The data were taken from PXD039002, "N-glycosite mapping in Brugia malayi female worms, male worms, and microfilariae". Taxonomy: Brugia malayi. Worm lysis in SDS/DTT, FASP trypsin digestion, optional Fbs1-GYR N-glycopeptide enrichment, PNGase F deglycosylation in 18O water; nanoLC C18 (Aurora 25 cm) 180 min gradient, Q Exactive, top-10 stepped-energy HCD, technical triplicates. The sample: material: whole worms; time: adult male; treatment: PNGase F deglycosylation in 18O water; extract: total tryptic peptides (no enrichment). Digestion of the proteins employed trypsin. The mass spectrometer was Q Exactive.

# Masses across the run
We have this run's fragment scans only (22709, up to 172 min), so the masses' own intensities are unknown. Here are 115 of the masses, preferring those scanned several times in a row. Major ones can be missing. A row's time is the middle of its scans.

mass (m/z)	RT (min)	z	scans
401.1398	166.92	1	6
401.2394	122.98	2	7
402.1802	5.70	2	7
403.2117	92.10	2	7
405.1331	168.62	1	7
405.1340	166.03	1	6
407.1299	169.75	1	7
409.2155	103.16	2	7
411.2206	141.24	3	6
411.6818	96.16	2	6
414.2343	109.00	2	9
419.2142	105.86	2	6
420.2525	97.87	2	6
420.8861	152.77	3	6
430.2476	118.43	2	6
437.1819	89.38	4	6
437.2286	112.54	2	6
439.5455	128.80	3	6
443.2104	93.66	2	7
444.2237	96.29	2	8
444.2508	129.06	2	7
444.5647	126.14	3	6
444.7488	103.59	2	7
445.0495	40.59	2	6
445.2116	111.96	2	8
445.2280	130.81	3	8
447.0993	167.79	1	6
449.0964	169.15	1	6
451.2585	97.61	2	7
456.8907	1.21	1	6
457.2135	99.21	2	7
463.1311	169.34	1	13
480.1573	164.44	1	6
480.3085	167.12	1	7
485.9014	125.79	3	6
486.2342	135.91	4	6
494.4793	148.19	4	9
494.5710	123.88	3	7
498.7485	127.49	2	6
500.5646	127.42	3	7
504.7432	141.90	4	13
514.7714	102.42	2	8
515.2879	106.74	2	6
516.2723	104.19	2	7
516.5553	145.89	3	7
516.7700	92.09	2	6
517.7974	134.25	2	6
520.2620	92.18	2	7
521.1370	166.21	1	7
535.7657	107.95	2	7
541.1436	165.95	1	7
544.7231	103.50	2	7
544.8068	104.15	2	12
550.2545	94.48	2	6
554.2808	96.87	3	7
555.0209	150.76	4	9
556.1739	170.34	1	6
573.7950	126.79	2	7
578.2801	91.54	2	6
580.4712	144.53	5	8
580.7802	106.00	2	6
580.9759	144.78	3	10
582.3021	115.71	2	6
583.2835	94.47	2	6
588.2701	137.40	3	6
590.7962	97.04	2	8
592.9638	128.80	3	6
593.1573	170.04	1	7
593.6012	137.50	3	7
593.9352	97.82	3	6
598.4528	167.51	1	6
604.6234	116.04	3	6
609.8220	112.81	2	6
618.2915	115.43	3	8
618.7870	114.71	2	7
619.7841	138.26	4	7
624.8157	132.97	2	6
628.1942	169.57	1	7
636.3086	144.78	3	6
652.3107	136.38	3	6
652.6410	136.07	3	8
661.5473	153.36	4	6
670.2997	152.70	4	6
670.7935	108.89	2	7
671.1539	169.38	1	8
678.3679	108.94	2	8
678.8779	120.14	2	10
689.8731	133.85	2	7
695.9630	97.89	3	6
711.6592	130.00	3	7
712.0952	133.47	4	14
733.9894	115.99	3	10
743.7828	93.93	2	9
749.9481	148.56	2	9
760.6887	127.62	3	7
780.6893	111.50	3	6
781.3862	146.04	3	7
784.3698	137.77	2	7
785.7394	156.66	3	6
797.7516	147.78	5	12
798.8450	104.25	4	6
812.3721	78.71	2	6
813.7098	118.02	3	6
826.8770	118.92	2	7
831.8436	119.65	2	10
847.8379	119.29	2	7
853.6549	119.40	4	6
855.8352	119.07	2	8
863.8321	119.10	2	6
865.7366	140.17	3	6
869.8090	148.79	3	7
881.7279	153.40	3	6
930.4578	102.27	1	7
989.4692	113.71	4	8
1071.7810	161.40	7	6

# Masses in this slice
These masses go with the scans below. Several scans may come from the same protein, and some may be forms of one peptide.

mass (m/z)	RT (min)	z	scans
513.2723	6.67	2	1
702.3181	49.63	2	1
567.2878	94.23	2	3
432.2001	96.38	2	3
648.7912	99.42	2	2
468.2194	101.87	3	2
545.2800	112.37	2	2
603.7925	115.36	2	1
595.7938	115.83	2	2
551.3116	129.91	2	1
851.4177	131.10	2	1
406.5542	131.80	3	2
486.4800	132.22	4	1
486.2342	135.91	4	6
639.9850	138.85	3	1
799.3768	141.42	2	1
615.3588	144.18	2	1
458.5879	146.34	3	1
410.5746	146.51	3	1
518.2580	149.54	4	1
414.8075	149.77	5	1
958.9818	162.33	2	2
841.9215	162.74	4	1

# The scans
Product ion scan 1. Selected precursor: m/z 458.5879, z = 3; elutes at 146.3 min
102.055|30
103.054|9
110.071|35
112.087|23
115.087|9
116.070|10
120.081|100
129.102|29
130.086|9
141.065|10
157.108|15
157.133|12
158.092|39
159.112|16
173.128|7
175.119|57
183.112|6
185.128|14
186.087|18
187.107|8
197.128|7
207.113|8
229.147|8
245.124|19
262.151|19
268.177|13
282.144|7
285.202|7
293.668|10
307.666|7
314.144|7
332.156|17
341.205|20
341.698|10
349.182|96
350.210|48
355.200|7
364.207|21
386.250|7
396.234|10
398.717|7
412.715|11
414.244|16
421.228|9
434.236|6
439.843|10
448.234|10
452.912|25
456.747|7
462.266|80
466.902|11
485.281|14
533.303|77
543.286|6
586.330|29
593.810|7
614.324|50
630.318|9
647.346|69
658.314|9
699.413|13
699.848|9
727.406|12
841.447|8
Explained peaks: 175.119 = y1 +R | 262.151 = y2 +S | 349.182 = y3 +S | 462.266 = y4 +L | 533.303 = y5 +A | 647.346 = y6 +N | 285.202 = b2 +RK | 414.244 = b3 +E | 485.281 = b4 +A | 614.324 = b5 +E | 307.666 = b5^2+ | 727.406 = b6 +L | 364.207 = b6^2+ | 841.447 = b7 +N | 421.228 = b7^2+ | 456.747 = b8^2+ +A | 157.108 = y1-18 | 158.092 = y1-17 | 245.124 = y2-17 | 332.156 = y3-17 | 630.318 = y6-17 | 268.177 = b2-17 | 396.234 = b3-18 | 355.200 = b6-18^2+ | 412.715 = b7-17^2+ | 448.234 = b8-17^2+ | 386.250 = a3 | 586.330 = a5 | 699.413 = a6 | 452.912 = precursor-17^3+ | 157.133 = int AL-28 | 185.128 = int AL | 186.087 = int NA | 102.055 = imm. E | 112.087 = imm. R-17
Assignment: RKEAELNALSSR (confidence 99%)

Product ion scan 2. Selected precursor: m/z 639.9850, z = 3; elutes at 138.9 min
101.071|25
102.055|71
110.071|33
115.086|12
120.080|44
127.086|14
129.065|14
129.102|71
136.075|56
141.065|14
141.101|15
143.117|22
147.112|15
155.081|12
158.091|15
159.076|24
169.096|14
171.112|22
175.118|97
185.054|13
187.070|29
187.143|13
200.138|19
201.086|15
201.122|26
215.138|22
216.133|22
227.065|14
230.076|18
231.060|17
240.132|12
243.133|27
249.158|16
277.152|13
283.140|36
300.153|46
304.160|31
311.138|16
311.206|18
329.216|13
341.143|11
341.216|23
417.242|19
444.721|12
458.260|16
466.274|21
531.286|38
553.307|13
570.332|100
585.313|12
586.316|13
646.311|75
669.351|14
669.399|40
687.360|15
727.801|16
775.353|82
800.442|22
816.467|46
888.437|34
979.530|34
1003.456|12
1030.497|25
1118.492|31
Explained peaks: 175.118 = y1 +R | 304.160 = y2 +E | 417.242 = y3 +L | 531.286 = y4 +N | 646.311 = y5 +D | 775.353 = y6 +E | 888.437 = y7 +L | 444.721 = y7^2+ | 1003.456 = y8 +D | 1118.492 = y9 +N(+0.98) | 216.133 = b2 +SK | 329.216 = b3 +L | 458.260 = b4 +E | 586.316 = b5 +Q | 687.360 = b6 +T | 800.442 = b7 +L | 1030.497 = b9 +N(+0.98)D | 158.091 = y1-17 | 311.206 = b3-18 | 669.351 = b6-18 | 101.071 = imm. Q | 102.055 = imm. E
Assignment: SKLEQTLN(+0.98)DLEDNLER (confidence 99%)

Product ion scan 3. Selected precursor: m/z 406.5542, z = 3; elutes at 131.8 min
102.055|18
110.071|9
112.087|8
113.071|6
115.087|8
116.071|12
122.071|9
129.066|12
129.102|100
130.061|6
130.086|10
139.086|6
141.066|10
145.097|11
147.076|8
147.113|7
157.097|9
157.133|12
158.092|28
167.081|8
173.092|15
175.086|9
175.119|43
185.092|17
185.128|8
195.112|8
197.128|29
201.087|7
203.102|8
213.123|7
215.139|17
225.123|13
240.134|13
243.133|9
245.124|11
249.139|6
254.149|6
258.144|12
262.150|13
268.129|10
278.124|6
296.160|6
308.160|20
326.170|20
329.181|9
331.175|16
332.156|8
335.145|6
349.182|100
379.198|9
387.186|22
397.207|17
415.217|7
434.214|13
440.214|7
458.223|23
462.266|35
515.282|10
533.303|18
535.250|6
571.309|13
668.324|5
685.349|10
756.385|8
Compared with scan 1, the neutral mass is about 156.10 Da lighter. The peaks in common include scan 1's y1, y2, y3, y4 and y5. Shifted by that mass: scan 1's b3 to 258.144 (b2 here), b4 to 329.181 (b3 here), b5 to 458.223 (b4 here), b6 to 571.309 (b5 here), b7 to 685.349 (b6 here).
Explained peaks: 175.119 = y1 +R | 262.150 = y2 +S | 349.182 = y3 +S | 462.266 = y4 +L | 533.303 = y5 +A | 258.144 = b2 +KE | 329.181 = b3 +A | 458.223 = b4 +E | 571.309 = b5 +L | 685.349 = b6 +N | 756.385 = b7 +A | 158.092 = y1-17 | 245.124 = y2-17 | 331.175 = y3-18 | 332.156 = y3-17 | 240.134 = b2-18 | 440.214 = b4-18 | 668.324 = b6-17 | 102.055 = imm. E | 112.087 = imm. R-17
Assignment: KEAELNALSSR (confidence 99%)

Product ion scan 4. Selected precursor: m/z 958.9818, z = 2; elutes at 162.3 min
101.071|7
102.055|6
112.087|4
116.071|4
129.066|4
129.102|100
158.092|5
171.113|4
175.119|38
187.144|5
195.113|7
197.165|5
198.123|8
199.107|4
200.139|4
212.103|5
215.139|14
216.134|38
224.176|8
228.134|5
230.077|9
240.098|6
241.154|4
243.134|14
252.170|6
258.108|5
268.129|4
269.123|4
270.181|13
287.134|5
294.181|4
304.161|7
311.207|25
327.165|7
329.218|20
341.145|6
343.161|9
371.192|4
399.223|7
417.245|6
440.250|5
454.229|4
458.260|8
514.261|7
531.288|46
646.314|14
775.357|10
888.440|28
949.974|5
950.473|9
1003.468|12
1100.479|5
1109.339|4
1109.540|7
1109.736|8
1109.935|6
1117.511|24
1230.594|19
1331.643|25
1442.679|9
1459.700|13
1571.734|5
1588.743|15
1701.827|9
Against scan 2, the neutral mass is about 0.98 Da lighter. The peaks in common include scan 2's y1, y2, y3, y4, y5, y6, y7 and y8. Shifted by that mass: scan 2's y9 to 1117.511.
Explained peaks: 175.119 = y1 +R | 304.161 = y2 +E | 417.245 = y3 +L | 531.288 = y4 +N | 646.314 = y5 +D | 775.357 = y6 +E | 888.440 = y7 +L | 1003.468 = y8 +D | 1117.511 = y9 +N | 1230.594 = y10 +L | 1331.643 = y11 +T | 1459.700 = y12 +Q | 1588.743 = y13 +E | 1701.827 = y14 +L | 216.134 = b2 +SK | 329.218 = b3 +L | 458.260 = b4 +E | 158.092 = y1-17 | 287.134 = y2-17 | 514.261 = y4-17 | 1100.479 = y9-17 | 1442.679 = y12-17 | 198.123 = b2-18 | 199.107 = b2-17 | 311.207 = b3-18 | 440.250 = b4-18 | 949.974 = precursor-18^2+ | 950.473 = precursor-17^2+ | 187.144 = int TL-28 | 200.139 = int LN-28 | 215.139 = int TL | 228.134 = int LN | 230.077 = int ND | 240.098 = int EQ-18 | 243.134 = int LE | 258.108 = int EQ | 343.161 = int LND | 371.192 = int LEQ | 101.071 = imm. Q | 102.055 = imm. E | 112.087 = imm. R-17
Assignment: SKLEQTLNDLEDNLER (confidence 99%)

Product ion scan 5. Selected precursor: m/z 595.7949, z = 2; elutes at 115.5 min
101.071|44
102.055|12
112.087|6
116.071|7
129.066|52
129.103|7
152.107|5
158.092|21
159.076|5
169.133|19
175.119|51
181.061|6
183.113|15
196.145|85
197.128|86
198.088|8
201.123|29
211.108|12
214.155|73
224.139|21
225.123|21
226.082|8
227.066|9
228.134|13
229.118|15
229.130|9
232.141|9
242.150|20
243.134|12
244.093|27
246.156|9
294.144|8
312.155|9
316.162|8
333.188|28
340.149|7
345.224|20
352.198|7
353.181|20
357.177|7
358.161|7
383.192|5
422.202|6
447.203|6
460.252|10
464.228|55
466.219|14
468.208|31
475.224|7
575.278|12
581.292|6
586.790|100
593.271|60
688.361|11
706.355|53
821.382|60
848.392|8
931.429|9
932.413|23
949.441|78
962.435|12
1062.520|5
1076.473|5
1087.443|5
Explained peaks: 175.119 = y1 +R | 246.156 = y2 +A | 333.188 = y3 +S | 464.228 = y4 +M | 593.271 = y5 +E | 706.355 = y6 +L | 821.382 = y7 +D | 949.441 = y8 +Q | 475.224 = y8^2+ | 1062.520 = y9 +I | 242.150 = b2 +QI | 158.092 = y1-17 | 229.130 = y2-17 | 316.162 = y3-17 | 447.203 = y4-17 | 931.429 = y8-18 | 932.413 = y8-17 | 466.219 = y8-18^2+ | 224.139 = b2-18 | 225.123 = b2-17 | 352.198 = b3-18 | 353.181 = b3-17 | 468.208 = b4-17 | 581.292 = b5-17 | 101.071 = a1 | 214.155 = a2 | 586.790 = precursor-18^2+ | 159.076 = int SA | 201.123 = int DL-28 | 229.118 = int DL | 243.134 = int LE | 244.093 = int QD | 340.149 = int DLE-18 | 357.177 = int IQD | 358.161 = int DLE | 102.055 = imm. E | 112.087 = imm. R-17
Assignment: QIQDLEMSAR (confidence 99%)

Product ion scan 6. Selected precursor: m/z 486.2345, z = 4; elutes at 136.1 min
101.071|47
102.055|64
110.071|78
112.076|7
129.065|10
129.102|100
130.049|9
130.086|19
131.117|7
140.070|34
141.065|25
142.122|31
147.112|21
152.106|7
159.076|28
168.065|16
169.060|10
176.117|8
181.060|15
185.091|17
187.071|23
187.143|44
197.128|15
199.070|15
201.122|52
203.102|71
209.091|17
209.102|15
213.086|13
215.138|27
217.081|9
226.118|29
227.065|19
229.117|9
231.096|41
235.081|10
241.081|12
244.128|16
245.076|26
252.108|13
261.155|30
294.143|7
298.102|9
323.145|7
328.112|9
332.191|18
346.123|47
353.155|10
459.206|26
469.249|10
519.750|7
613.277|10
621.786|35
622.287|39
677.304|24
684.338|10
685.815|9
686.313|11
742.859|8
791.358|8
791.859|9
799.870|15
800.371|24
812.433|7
Explained peaks: 147.112 = y1 +K | 261.155 = y2 +N | 332.191 = y3 +A | 469.249 = y4 +H | 684.338 = y6 +TN | 812.433 = y7 +K | 621.786 = y11^2+ | 685.815 = y12^2+ +Q | 799.870 = y14^2+ +DL | 215.138 = b2 +IT | 459.206 = b4 +ED | 129.102 = y1-18 | 130.086 = y1-17 | 244.128 = y2-17 | 519.750 = y9-18^2+ | 613.277 = y11-17^2+ | 677.304 = y12-17^2+ | 791.358 = y14-17^2+ | 197.128 = b2-18 | 187.143 = a2 | 323.145 = int NHA | 328.112 = int TED-18 | 346.123 = int TED | 353.155 = int TNH | 101.071 = imm. Q | 102.055 = imm. E | 110.071 = imm. H | 622.287 = y11^2+ iso1 | 686.313 = y12^2+ iso1 | 791.859 = y14-17^2+ iso1 | 800.371 = y14^2+ iso1
Assignment: ITEDLQGEEDKTNHANK (confidence 99%)

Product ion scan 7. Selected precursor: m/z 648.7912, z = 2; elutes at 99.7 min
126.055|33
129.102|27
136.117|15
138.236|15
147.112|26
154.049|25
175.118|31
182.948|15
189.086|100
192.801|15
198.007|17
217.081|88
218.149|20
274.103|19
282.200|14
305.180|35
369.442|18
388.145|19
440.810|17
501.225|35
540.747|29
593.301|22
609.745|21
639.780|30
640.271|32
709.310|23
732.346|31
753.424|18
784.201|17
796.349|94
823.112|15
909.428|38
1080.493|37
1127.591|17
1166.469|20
Explained peaks: 147.112 = y1 +K | 218.149 = y2 +A | 305.180 = y3 +S | 709.310 = y6 +QM(+15.99)E | 796.349 = y7 +S | 909.428 = y8 +L | 1080.493 = y10 +GN | 540.747 = y10^2+ | 217.081 = b2 +SE | 274.103 = b3 +G | 388.145 = b4 +N | 501.225 = b5 +L | 129.102 = y1-18 | 732.346 = y7-64 | 189.086 = a2 | 639.780 = precursor-18^2+ | 640.271 = precursor-17^2+
Assignment: SEGNLSQM(+15.99)ESAK (confidence 99%)

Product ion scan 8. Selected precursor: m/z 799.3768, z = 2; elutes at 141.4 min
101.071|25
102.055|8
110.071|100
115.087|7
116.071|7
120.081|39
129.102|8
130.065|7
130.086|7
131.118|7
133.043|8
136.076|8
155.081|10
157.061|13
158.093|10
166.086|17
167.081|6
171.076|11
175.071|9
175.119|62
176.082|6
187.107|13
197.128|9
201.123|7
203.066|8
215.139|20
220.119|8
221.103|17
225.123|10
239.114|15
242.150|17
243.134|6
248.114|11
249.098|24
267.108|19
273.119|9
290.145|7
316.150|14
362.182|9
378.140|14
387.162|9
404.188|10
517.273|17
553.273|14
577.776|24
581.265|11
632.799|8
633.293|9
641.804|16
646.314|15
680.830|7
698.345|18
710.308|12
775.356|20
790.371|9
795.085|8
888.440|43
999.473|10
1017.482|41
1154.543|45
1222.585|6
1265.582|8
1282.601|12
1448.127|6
Explained peaks: 175.119 = y1 +R | 290.145 = y2 +D | 404.188 = y3 +N | 517.273 = y4 +L | 646.314 = y5 +E | 775.356 = y6 +E | 888.440 = y7 +L | 1017.482 = y8 +E | 1154.543 = y9 +H | 577.776 = y9^2+ | 1282.601 = y10 +Q | 641.804 = y10^2+ | 698.345 = y11^2+ +I | 203.066 = b2 +SD | 316.150 = b3 +I | 581.265 = b5 +QH | 710.308 = b6 +E | 158.093 = y1-17 | 273.119 = y2-17 | 387.162 = y3-17 | 999.473 = y8-18 | 1265.582 = y10-17 | 632.799 = y10-18^2+ | 633.293 = y10-17^2+ | 175.071 = a2 | 553.273 = a5 | 790.371 = precursor-18^2+ | 215.139 = int EL-28 | 225.123 = int EL-18 | 239.114 = int HE-28 | 242.150 = int IQ | 243.134 = int EL | 249.098 = int HE-18 | 267.108 = int HE | 101.071 = imm. Q | 102.055 = imm. E | 110.071 = imm. H
Assignment: SDIQHELEELNDR (confidence 99%)

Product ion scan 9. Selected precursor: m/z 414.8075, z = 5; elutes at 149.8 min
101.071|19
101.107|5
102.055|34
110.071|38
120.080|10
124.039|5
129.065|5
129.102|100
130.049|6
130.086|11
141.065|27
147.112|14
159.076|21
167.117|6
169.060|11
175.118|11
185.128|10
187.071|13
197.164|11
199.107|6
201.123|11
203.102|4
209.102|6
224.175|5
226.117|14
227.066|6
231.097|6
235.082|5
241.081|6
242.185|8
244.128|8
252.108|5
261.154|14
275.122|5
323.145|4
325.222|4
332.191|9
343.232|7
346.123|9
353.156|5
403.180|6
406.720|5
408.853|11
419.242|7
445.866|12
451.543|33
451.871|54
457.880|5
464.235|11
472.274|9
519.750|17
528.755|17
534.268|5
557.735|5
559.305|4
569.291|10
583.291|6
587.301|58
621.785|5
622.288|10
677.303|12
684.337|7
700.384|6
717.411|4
Against scan 6, this peptide measures about 128.09 Da heavier. Recurring here: scan 6's y1, y2, y3, y6 and y11^2+. Shifted by that mass: scan 6's b2 to 343.232 (b3 here), b4 to 587.301 (b5 here).
Explained peaks: 147.112 = y1 +K | 261.154 = y2 +N | 332.191 = y3 +A | 583.291 = y5 +NH | 684.337 = y6 +T | 406.720 = y7^2+ +K | 464.235 = y8^2+ +D | 528.755 = y9^2+ +E | 621.785 = y11^2+ +GE | 242.185 = b2 +KI | 343.232 = b3 +T | 472.274 = b4 +E | 587.301 = b5 +D | 700.384 = b6 +L | 129.102 = y1-18 | 130.086 = y1-17 | 244.128 = y2-17 | 519.750 = y9-18^2+ | 677.303 = y12-17^2+ | 224.175 = b2-18 | 325.222 = b3-18 | 569.291 = b5-18 | 101.107 = a1 | 559.305 = a5 | 323.145 = int NHA | 346.123 = int TED | 353.156 = int TNH | 101.071 = imm. Q | 102.055 = imm. E | 110.071 = imm. H
Assignment: KITEDLQGEEDKTNHANK (confidence 99%)

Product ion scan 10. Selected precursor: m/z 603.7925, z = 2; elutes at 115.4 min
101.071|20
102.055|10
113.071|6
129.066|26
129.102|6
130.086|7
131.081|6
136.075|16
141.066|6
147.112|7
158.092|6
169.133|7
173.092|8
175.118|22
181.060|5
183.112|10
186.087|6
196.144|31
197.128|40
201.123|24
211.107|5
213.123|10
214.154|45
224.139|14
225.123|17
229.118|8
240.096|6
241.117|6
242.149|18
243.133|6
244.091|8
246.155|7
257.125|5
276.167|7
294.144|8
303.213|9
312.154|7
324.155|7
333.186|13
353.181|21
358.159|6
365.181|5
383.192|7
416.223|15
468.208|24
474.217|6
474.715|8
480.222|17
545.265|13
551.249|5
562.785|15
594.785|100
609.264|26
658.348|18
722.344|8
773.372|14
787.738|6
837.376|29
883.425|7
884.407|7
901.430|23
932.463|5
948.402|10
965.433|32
Against scan 5, the neutral mass is about 16.00 Da heavier. The peaks in common include scan 5's b2, y1, y2 and y3. Moved by the same mass: scan 5's y4 to 480.222, y5 to 609.264, y6 to 722.344, y7 to 837.376, y8 to 965.433.
Explained peaks: 175.118 = y1 +R | 246.155 = y2 +A | 333.186 = y3 +S | 480.222 = y4 +M(+15.99) | 609.264 = y5 +E | 722.344 = y6 +L | 837.376 = y7 +D | 965.433 = y8 +Q | 242.149 = b2 +QI | 158.092 = y1-17 | 416.223 = y4-64 | 545.265 = y5-64 | 658.348 = y6-64 | 773.372 = y7-64 | 901.430 = y8-64 | 948.402 = y8-17 | 474.217 = y8-18^2+ | 224.139 = b2-18 | 225.123 = b2-17 | 353.181 = b3-17 | 468.208 = b4-17 | 101.071 = a1 | 214.154 = a2 | 594.785 = precursor-18^2+ | 201.123 = int DL-28 | 229.118 = int DL | 243.133 = int LE | 244.091 = int QD | 358.159 = int DLE | 102.055 = imm. E
Assignment: QIQDLEM(+15.99)SAR (confidence 99%)

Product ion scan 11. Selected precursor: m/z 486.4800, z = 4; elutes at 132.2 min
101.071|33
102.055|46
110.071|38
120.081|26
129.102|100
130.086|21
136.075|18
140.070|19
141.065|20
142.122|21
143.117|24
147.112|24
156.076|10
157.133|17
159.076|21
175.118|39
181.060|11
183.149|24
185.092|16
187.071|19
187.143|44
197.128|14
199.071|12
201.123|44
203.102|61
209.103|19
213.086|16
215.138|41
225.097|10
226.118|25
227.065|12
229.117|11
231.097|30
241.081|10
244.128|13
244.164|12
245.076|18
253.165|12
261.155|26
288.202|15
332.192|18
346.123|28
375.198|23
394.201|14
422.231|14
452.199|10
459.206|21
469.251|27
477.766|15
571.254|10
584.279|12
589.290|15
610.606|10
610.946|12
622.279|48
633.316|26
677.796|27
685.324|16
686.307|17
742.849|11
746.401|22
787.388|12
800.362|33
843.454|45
Against scan 6, the neutral mass is about 0.98 Da heavier. Shared peaks include scan 6's b2, b4, y1, y2, y3 and y4. Moved by the same mass, divided by the ion's charge: scan 6's y6 to 685.324, y11^2+ to 622.279, y12^2+ to 686.307, y14^2+ to 800.362.
Explained peaks: 147.112 = y1 +K | 261.155 = y2 +N | 332.192 = y3 +A | 469.251 = y4 +H | 584.279 = y5 +N(+0.98) | 685.324 = y6 +T | 622.279 = y11^2+ | 686.307 = y12^2+ +Q | 742.849 = y13^2+ +L | 800.362 = y14^2+ +D | 610.606 = y16^3+ +TE | 215.138 = b2 +IT | 459.206 = b4 +ED | 129.102 = y1-18 | 130.086 = y1-17 | 244.128 = y2-17 | 677.796 = y12-17^2+ | 197.128 = b2-18 | 187.143 = a2 | 346.123 = int TED | 101.071 = imm. Q | 102.055 = imm. E | 110.071 = imm. H | 610.946 = y16^3+ iso1
Assignment: ITEDLQGEEDKTN(+0.98)HANK (confidence 99%)

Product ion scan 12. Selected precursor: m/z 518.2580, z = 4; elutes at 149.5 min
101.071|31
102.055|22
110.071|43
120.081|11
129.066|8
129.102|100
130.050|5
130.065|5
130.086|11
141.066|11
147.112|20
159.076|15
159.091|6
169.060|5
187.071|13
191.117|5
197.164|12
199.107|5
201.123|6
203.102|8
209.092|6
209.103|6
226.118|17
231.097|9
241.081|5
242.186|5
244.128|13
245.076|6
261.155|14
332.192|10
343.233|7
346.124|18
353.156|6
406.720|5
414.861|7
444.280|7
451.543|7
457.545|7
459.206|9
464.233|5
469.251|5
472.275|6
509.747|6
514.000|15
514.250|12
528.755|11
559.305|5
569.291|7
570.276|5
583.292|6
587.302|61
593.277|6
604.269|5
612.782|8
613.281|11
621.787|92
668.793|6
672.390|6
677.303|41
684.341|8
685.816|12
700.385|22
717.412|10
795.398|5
The same neutral mass as scan 9, at another charge and at about the same time. Shared peaks include that scan's y2, y3, y5, y6, y7^2+, y8^2+, y9^2+ and y11^2+.
Explained peaks: 147.112 = y1 +K | 261.155 = y2 +N | 332.192 = y3 +A | 469.251 = y4 +H | 583.292 = y5 +N | 684.341 = y6 +T | 406.720 = y7^2+ +K | 464.233 = y8^2+ +D | 528.755 = y9^2+ +E | 593.277 = y10^2+ +E | 621.787 = y11^2+ +G | 414.861 = y11^3+ | 685.816 = y12^2+ +Q | 457.545 = y12^3+ | 242.186 = b2 +KI | 343.233 = b3 +T | 472.275 = b4 +E | 587.302 = b5 +D | 700.385 = b6 +L | 129.102 = y1-18 | 130.086 = y1-17 | 244.128 = y2-17 | 612.782 = y11-18^2+ | 677.303 = y12-17^2+ | 569.291 = b5-18 | 570.276 = b5-17 | 444.280 = a4 | 559.305 = a5 | 672.390 = a6 | 514.000 = precursor-17^4+ | 159.076 = int GE-28 | 169.060 = int GE-18 | 187.071 = int GE | 203.102 = int TE-28 | 209.103 = int HA | 231.097 = int TE | 245.076 = int ED | 346.124 = int TED | 353.156 = int TNH | 459.206 = int ITED | 101.071 = imm. Q | 102.055 = imm. E | 110.071 = imm. H | 514.250 = precursor-17^4+ iso1 | 613.281 = y11-18^2+ iso1
Assignment: KITEDLQGEEDKTNHANK (confidence 99%)

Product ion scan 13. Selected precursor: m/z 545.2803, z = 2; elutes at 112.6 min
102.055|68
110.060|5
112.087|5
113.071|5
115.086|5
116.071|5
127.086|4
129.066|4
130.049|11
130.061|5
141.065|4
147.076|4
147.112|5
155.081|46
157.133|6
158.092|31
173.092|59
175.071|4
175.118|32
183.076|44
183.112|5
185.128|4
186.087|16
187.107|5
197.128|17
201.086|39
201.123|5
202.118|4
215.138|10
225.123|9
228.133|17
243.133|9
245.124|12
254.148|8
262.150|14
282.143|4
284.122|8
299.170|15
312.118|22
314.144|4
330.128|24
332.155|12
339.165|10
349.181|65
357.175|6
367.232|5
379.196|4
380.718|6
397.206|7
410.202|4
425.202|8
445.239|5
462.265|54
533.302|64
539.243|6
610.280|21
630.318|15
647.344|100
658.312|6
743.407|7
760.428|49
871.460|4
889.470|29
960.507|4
Against scan 3, the neutral mass is about 128.09 Da lighter. Recurring here: that scan's y1, y2, y3, y4 and y5. Shifted by that mass: scan 3's b3 to 201.086 (b2 here), b4 to 330.128 (b3 here).
Explained peaks: 175.118 = y1 +R | 262.150 = y2 +S | 349.181 = y3 +S | 462.265 = y4 +L | 533.302 = y5 +A | 647.344 = y6 +N | 760.428 = y7 +L | 380.718 = y7^2+ | 889.470 = y8 +E | 445.239 = y8^2+ | 960.507 = y9 +A | 201.086 = b2 +EA | 330.128 = b3 +E | 158.092 = y1-17 | 245.124 = y2-17 | 332.155 = y3-17 | 630.318 = y6-17 | 743.407 = y7-17 | 871.460 = y8-18 | 183.076 = b2-18 | 312.118 = b3-18 | 425.202 = b4-18 | 539.243 = b5-18 | 610.280 = b6-18 | 102.055 = a1 | 173.092 = a2 | 147.076 = int SS-28 | 157.133 = int AL-28 | 175.071 = int SS | 183.112 = int LS-18 | 185.128 = int AL | 186.087 = int NA | 201.123 = int LS | 215.138 = int EL-28 | 225.123 = int EL-18 | 228.133 = int LN | 243.133 = int EL | 299.170 = int LNA | 339.165 = int ELN-18 | 357.175 = int ELN | 112.087 = imm. R-17
Assignment: EAELNALSSR (confidence 99%)

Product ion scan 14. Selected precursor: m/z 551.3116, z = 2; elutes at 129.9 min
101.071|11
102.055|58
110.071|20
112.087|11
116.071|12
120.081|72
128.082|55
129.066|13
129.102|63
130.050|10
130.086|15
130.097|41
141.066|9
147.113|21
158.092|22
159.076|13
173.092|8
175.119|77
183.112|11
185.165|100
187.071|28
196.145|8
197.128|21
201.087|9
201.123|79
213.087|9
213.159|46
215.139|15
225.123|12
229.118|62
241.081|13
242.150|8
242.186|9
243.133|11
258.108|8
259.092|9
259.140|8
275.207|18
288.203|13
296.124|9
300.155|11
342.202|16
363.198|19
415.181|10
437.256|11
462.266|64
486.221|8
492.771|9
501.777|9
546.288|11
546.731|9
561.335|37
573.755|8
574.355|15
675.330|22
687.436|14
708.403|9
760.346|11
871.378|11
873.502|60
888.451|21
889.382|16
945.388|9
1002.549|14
Explained peaks: 147.113 = y1 +K | 275.207 = y2 +K | 574.355 = y5 +DAL | 687.436 = y6 +I | 873.502 = y8 +GE | 437.256 = y8^2+ | 1002.549 = y9 +E | 501.777 = y9^2+ | 229.118 = b2 +VE | 415.181 = b4 +GE | 129.102 = y1-18 | 130.086 = y1-17 | 492.771 = y9-18^2+ | 201.123 = a2 | 300.155 = int GEI | 102.055 = imm. E
Assignment: VEGEIDALKK (confidence 99%)

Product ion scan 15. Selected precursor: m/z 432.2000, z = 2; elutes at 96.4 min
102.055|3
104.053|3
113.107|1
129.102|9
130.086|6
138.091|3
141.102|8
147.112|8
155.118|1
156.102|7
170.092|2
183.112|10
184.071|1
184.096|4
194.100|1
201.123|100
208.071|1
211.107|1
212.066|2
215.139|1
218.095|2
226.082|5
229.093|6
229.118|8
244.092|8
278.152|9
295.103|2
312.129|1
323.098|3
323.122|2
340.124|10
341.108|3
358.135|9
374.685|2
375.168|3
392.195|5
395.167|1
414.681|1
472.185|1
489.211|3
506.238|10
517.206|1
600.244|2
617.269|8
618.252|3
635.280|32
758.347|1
Explained peaks: 147.112 = y1 +K | 278.152 = y2 +M | 392.195 = y3 +N | 506.238 = y4 +N | 635.280 = y5 +E | 374.685 = y6^2+ +L | 229.118 = b2 +DL | 129.102 = y1-18 | 130.086 = y1-17 | 375.168 = y3-17 | 489.211 = y4-17 | 617.269 = y5-18 | 618.252 = y5-17 | 211.107 = b2-18 | 201.123 = a2 | 226.082 = int EN-18 | 229.093 = int NN | 244.092 = int EN | 340.124 = int ENN-18 | 358.135 = int ENN | 102.055 = imm. E | 104.053 = imm. M
Assignment: DLENNMK (confidence 99%)

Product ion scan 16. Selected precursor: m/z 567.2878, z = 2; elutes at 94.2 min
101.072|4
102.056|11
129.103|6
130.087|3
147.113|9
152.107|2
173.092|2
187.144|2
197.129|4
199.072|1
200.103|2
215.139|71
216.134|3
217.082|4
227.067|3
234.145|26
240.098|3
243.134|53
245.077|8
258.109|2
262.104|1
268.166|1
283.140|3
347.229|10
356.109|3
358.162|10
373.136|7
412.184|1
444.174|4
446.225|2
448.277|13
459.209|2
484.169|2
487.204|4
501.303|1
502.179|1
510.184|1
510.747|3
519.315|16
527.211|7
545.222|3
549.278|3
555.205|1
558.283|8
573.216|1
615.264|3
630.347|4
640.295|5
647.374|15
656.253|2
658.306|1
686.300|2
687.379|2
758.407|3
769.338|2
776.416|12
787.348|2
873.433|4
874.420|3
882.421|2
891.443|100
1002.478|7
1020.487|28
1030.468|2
Explained peaks: 147.113 = y1 +K | 234.145 = y2 +S | 347.229 = y3 +I | 448.277 = y4 +T | 519.315 = y5 +A | 647.374 = y6 +Q | 776.416 = y7 +E | 891.443 = y8 +D | 446.225 = y8^2+ | 1020.487 = y9 +E | 510.747 = y9^2+ | 243.134 = b2 +LE | 358.162 = b3 +D | 487.204 = b4 +E | 615.264 = b5 +Q | 686.300 = b6 +A | 787.348 = b7 +T | 129.103 = y1-18 | 130.087 = y1-17 | 216.134 = y2-18 | 501.303 = y5-18 | 630.347 = y6-17 | 758.407 = y7-18 | 873.433 = y8-18 | 874.420 = y8-17 | 1002.478 = y9-18 | 769.338 = b7-18 | 882.421 = b8-18 | 215.139 = a2 | 459.209 = a4 | 658.306 = a6 | 558.283 = precursor-18^2+ | 173.092 = int AT | 200.103 = int QA | 217.082 = int ED-28 | 227.067 = int ED-18 | 240.098 = int EQ-18 | 245.077 = int ED | 258.109 = int EQ | 373.136 = int DEQ | 444.174 = int DEQA | 502.179 = int EDEQ | 101.072 = imm. Q | 102.056 = imm. E
Assignment: LEDEQATISK (confidence 99%)

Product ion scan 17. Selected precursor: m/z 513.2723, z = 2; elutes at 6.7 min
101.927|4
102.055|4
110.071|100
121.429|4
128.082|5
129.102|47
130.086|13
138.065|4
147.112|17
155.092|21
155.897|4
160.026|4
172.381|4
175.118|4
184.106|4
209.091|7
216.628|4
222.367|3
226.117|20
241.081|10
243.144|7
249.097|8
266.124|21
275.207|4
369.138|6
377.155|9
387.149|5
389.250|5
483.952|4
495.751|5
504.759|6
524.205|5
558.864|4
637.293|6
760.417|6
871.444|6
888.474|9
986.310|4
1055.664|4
Explained peaks: 147.112 = y1 +K | 275.207 = y2 +K | 389.250 = y3 +N | 760.417 = y6 +EEL | 888.474 = y7 +Q | 266.124 = b2 +HQ | 524.205 = b4 +EE | 637.293 = b5 +L | 129.102 = y1-18 | 130.086 = y1-17 | 871.444 = y7-17 | 249.097 = b2-17 | 377.155 = b3-18 | 504.759 = precursor-17^2+ | 243.144 = int NK | 369.138 = int QEE-18 | 387.149 = int QEE | 102.055 = imm. E | 110.071 = imm. H
Assignment: HQEELNKK (confidence 99%)

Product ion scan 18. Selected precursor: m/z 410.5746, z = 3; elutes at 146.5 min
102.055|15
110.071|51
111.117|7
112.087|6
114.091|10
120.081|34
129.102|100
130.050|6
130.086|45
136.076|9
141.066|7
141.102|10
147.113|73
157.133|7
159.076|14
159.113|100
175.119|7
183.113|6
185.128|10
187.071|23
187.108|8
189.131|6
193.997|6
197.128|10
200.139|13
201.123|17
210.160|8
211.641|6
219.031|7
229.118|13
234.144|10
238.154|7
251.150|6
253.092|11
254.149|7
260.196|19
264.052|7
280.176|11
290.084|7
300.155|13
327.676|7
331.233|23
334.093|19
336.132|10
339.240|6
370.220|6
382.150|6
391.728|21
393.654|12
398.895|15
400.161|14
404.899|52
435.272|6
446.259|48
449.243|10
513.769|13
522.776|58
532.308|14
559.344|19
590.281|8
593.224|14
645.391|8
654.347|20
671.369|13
Explained peaks: 147.113 = y1 +K | 260.196 = y2 +L | 331.233 = y3 +A | 446.259 = y4 +D | 559.344 = y5 +I | 280.176 = y5^2+ | 129.102 = b2^2+ +KK | 671.369 = b6 | 130.086 = y1-17 | 339.240 = b3-17 | 654.347 = b6-17 | 327.676 = b6-17^2+ | 404.899 = precursor-17^3+ | 300.155 = int GEI | 102.055 = imm. E
Assignment: KKVEGEIDALK (confidence 99%)

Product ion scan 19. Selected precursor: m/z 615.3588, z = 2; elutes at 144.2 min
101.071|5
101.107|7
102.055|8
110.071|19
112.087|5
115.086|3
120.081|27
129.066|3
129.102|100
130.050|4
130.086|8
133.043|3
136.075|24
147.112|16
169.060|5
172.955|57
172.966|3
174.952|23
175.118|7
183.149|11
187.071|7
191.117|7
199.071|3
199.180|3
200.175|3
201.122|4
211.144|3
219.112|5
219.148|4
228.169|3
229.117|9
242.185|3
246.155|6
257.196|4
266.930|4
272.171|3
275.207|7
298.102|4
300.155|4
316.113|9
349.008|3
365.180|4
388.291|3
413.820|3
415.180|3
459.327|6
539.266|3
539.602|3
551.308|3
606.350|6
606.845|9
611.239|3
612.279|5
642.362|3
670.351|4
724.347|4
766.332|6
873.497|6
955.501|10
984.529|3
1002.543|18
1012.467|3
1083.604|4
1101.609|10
Against scan 14, the neutral mass is about 128.09 Da heavier. Shared peaks include that scan's y1, y2, y8 and y9.
Explained peaks: 147.112 = y1 +K | 275.207 = y2 +K | 388.291 = y3 +L | 459.327 = y4 +A | 873.497 = y8 | 1002.543 = y9 +E | 1101.609 = y10 +V | 551.308 = y10^2+ | 228.169 = b2 +KV | 955.501 = b9 | 1083.604 = b10 +K | 129.102 = y1-18 | 130.086 = y1-17 | 257.196 = y2-18 | 984.529 = y9-18 | 211.144 = b2-17 | 101.107 = a1 | 200.175 = a2 | 606.350 = precursor-18^2+ | 606.845 = precursor-17^2+ | 298.102 = int EGE-18 | 300.155 = int GEI | 316.113 = int EGE | 415.180 = int VEGE | 102.055 = imm. E
Assignment: KVEGEIDALKK (confidence 99%)

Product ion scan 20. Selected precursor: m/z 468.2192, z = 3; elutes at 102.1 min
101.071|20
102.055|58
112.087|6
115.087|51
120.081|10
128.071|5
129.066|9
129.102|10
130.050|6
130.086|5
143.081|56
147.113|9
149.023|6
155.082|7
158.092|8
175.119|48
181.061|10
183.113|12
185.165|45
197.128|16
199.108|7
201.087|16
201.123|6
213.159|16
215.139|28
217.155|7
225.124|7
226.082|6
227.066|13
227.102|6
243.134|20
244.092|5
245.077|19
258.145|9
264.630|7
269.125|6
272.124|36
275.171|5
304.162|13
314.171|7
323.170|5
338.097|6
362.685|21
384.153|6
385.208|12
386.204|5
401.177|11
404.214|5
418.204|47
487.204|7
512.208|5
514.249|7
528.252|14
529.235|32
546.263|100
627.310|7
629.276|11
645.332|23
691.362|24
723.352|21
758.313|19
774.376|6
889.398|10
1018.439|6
Explained peaks: 175.119 = y1 +R | 304.162 = y2 +E | 418.204 = y3 +N | 546.263 = y4 +Q | 645.332 = y5 +V | 323.170 = y5^2+ | 774.376 = y6 +E | 889.398 = y7 +D | 1018.439 = y8 +E | 143.081 = b2 +AA | 272.124 = b3 +E | 385.208 = b4 +L | 514.249 = b5 +E | 629.276 = b6 +D | 758.313 = b7 +E | 158.092 = y1-17 | 401.177 = y3-17 | 528.252 = y4-18 | 529.235 = y4-17 | 264.630 = y4-18^2+ | 115.087 = a2 | 201.087 = int AE | 215.139 = int EL-28 | 225.124 = int EL-18 | 226.082 = int NE-18 | 227.066 = int ED-18 | 243.134 = int EL | 244.092 = int NE | 245.077 = int ED | 314.171 = int AEL | 487.204 = int ELED | 101.071 = imm. Q | 102.055 = imm. E | 112.087 = imm. R-17
Assignment: AAELEDEVQNER (confidence 99%)

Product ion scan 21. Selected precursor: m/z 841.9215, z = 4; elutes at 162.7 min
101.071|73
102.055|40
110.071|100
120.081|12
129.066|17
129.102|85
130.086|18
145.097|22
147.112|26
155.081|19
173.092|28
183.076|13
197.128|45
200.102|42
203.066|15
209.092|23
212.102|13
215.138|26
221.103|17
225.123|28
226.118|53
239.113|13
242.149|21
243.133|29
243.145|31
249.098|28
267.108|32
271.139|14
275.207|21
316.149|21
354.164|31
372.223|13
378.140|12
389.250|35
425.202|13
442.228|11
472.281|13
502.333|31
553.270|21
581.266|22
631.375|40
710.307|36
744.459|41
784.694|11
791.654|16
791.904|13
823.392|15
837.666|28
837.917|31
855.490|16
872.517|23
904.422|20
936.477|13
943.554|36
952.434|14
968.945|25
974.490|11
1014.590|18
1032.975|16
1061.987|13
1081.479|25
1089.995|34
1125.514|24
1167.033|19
Compared with scan 8, the neutral mass is about 1766.92 Da heavier. The peaks in common include that scan's b2, b3, b5 and b6.
Explained peaks: 147.112 = y1 +K | 275.207 = y2 +K | 389.250 = y3 +N | 502.333 = y4 +I | 631.375 = y5 +E | 744.459 = y6 +I | 872.517 = y7 +Q | 943.554 = y8 +A | 472.281 = y8^2+ | 1014.590 = y9 +A | 974.490 = y26^3+ | 203.066 = b2 +SD | 316.149 = b3 +I | 581.266 = b5 +QH | 710.307 = b6 +E | 823.392 = b7 +L | 952.434 = b8 +E | 1081.479 = b9 +E | 904.422 = b15^2+ | 968.945 = b16^2+ +E | 1032.975 = b17^2+ +Q | 1089.995 = b19^2+ +GG | 1125.514 = b20^2+ +A | 129.102 = y1-18 | 130.086 = y1-17 | 372.223 = y3-17 | 855.490 = y7-17 | 1167.033 = b21-18^2+ | 553.270 = a5 | 837.666 = precursor-17^4+ | 129.066 = int GA | 145.097 = int AT-28 | 155.081 = int AT-18 | 173.092 = int AT | 200.102 = int AQ | 215.138 = int EL-28 | 225.123 = int EL-18 | 239.113 = int HE-28 | 242.149 = int IQ | 243.133 = int EL | 243.145 = int NK | 249.098 = int HE-18 | 267.108 = int HE | 271.139 = int AAQ | 442.228 = int AQIE | 101.071 = imm. Q | 102.055 = imm. E | 110.071 = imm. H | 837.917 = precursor-17^4+ iso1
Assignment: SDIQHELEELNDRLDEQGGATAAQIEINKK (confidence 99%)

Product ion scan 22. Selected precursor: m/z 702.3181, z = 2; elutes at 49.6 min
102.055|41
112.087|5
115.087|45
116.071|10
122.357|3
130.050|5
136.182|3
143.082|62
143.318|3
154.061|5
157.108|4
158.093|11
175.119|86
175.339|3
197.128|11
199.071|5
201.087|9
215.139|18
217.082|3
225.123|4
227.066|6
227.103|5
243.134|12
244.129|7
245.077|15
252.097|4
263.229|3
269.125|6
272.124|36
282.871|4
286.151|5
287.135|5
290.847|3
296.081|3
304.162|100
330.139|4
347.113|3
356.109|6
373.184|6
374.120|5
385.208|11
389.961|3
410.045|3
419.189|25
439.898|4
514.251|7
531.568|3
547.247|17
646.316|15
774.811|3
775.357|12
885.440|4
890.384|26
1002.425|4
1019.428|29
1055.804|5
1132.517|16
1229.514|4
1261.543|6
Against scan 20, this peptide measures about 0.99 Da heavier. Recurring here: scan 20's b2, b3, b4, b5, y1 and y2. Moved by the same mass: that scan's y3 to 419.189, y4 to 547.247, y5 to 646.316, y6 to 775.357, y7 to 890.384.
Explained peaks: 175.119 = y1 +R | 304.162 = y2 +E | 419.189 = y3 +N(+0.98) | 547.247 = y4 +Q | 646.316 = y5 +V | 775.357 = y6 +E | 890.384 = y7 +D | 1019.428 = y8 +E | 1132.517 = y9 +L | 143.082 = b2 +AA | 272.124 = b3 +E | 385.208 = b4 +L | 514.251 = b5 +E | 1229.514 = b11 | 157.108 = y1-18 | 158.093 = y1-17 | 286.151 = y2-18 | 287.135 = y2-17 | 115.087 = a2 | 244.129 = a3 | 201.087 = int AE | 215.139 = int EL-28 | 217.082 = int ED-28 | 225.123 = int EL-18 | 227.066 = int ED-18 | 243.134 = int EL | 245.077 = int ED | 356.109 = int EDE-18 | 374.120 = int EDE | 102.055 = imm. E | 112.087 = imm. R-17
Assignment: AAELEDEVQN(+0.98)ER (confidence 99%)

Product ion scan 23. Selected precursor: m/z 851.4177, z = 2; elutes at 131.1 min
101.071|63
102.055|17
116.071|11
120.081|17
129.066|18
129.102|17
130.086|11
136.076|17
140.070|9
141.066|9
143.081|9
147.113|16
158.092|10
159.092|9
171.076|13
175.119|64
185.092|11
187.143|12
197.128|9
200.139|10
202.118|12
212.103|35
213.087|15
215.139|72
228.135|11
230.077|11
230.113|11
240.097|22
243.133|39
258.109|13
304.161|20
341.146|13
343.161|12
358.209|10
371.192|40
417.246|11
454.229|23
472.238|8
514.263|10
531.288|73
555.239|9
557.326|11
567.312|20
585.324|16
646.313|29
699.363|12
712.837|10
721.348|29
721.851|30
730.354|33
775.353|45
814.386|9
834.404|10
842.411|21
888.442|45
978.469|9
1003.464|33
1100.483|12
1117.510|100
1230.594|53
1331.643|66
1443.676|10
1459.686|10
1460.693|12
Compared with scan 4, this peptide measures about 215.13 Da lighter. Recurring here: that scan's y5, y6, y7, y8, y9, y10, y11 and y12. Moved by the same mass: that scan's b4 to 243.133 (b2 here).
Explained peaks: 175.119 = y1 +R | 304.161 = y2 +E | 417.246 = y3 +L | 531.288 = y4 +N | 646.313 = y5 +D | 775.353 = y6 +E | 888.442 = y7 +L | 1003.464 = y8 +D | 1117.510 = y9 +N | 1230.594 = y10 +L | 1331.643 = y11 +T | 1459.686 = y12 +Q | 730.354 = y12^2+ | 243.133 = b2 +LE | 371.192 = b3 +Q | 472.238 = b4 +T | 585.324 = b5 +L | 699.363 = b6 +N | 814.386 = b7 +D | 158.092 = y1-17 | 514.263 = y4-17 | 1100.483 = y9-17 | 721.348 = y12-18^2+ | 454.229 = b4-18 | 567.312 = b5-18 | 215.139 = a2 | 557.326 = a5 | 842.411 = precursor-18^2+ | 200.139 = int LN-28 | 202.118 = int QT-28 | 212.103 = int QT-18 | 228.135 = int LN | 230.077 = int ND | 230.113 = int QT | 240.097 = int EQ-18 | 258.109 = int EQ | 343.161 = int LND | 101.071 = imm. Q | 102.055 = imm. E | 721.851 = y12-18^2+ iso1 | 1460.693 = y12 iso1
Assignment: LEQTLNDLEDNLER (confidence 99%)

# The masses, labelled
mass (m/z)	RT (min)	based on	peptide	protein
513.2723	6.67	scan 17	HQEELNKK	Myosin heavy chain B (MHC B), putative (A0A4E9FJB5)
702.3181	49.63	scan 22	AAELEDEVQN(+0.98)ER	Myosin heavy chain B (MHC B), putative (A0A4E9FJB5)
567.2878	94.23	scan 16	LEDEQATISK	Myosin heavy chain B (MHC B), putative (A0A4E9FJB5)
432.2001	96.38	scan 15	DLENNMK	Myosin heavy chain B (MHC B), putative (A0A4E9FJB5)
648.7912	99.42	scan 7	SEGNLSQM(+15.99)ESAK	Myosin heavy chain B (MHC B), putative (A0A4E9FJB5)
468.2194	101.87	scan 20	AAELEDEVQNER	Myosin heavy chain B (MHC B), putative (A0A4E9FJB5)
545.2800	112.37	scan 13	EAELNALSSR	Myosin heavy chain B (MHC B), putative (A0A4E9FJB5)
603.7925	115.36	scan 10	QIQDLEM(+15.99)SAR	Myosin heavy chain B (MHC B), putative (A0A4E9FJB5)
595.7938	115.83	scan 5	QIQDLEMSAR	Myosin heavy chain B (MHC B), putative (A0A4E9FJB5)
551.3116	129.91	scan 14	VEGEIDALKK	Myosin heavy chain B (MHC B), putative (A0A4E9FJB5)
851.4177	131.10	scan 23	LEQTLNDLEDNLER	Myosin heavy chain B (MHC B), putative (A0A4E9FJB5)
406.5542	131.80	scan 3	KEAELNALSSR	Myosin heavy chain B (MHC B), putative (A0A4E9FJB5)
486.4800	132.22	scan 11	ITEDLQGEEDKTN(+0.98)HANK	Myosin heavy chain B (MHC B), putative (A0A4E9FJB5)
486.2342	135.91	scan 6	ITEDLQGEEDKTNHANK	Myosin heavy chain B (MHC B), putative (A0A4E9FJB5)
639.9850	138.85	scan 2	SKLEQTLN(+0.98)DLEDNLER	Myosin heavy chain B (MHC B), putative (A0A4E9FJB5)
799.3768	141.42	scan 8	SDIQHELEELNDR	Myosin heavy chain B (MHC B), putative (A0A4E9FJB5)
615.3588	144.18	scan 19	KVEGEIDALKK	Myosin heavy chain B (MHC B), putative (A0A4E9FJB5)
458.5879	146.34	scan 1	RKEAELNALSSR	Myosin heavy chain B (MHC B), putative (A0A4E9FJB5)
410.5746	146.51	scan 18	KKVEGEIDALK	Myosin heavy chain B (MHC B), putative (A0A4E9FJB5)
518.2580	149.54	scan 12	KITEDLQGEEDKTNHANK	Myosin heavy chain B (MHC B), putative (A0A4E9FJB5)
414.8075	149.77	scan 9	KITEDLQGEEDKTNHANK	Myosin heavy chain B (MHC B), putative (A0A4E9FJB5)
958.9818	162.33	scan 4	SKLEQTLNDLEDNLER	Myosin heavy chain B (MHC B), putative (A0A4E9FJB5)
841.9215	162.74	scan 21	SDIQHELEELNDRLDEQGGATAAQIEINKK	Myosin heavy chain B (MHC B), putative (A0A4E9FJB5)

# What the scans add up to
- Scans 1, 2, 3, 4, 5, 6, 7, 8, 9, 10, 11, 12, 13, 14, 15, 16, 17, 18, 19, 20, 21, 22 and 23: 18 peptides of Myosin heavy chain B (MHC B), putative (Bm3307, A0A4E9FJB5). These scans cover residues 915-926, 955-976, 1012-1036, 1039-1054, 1089-1117, 1129-1140 and 1151-1180 of its 1970 residues.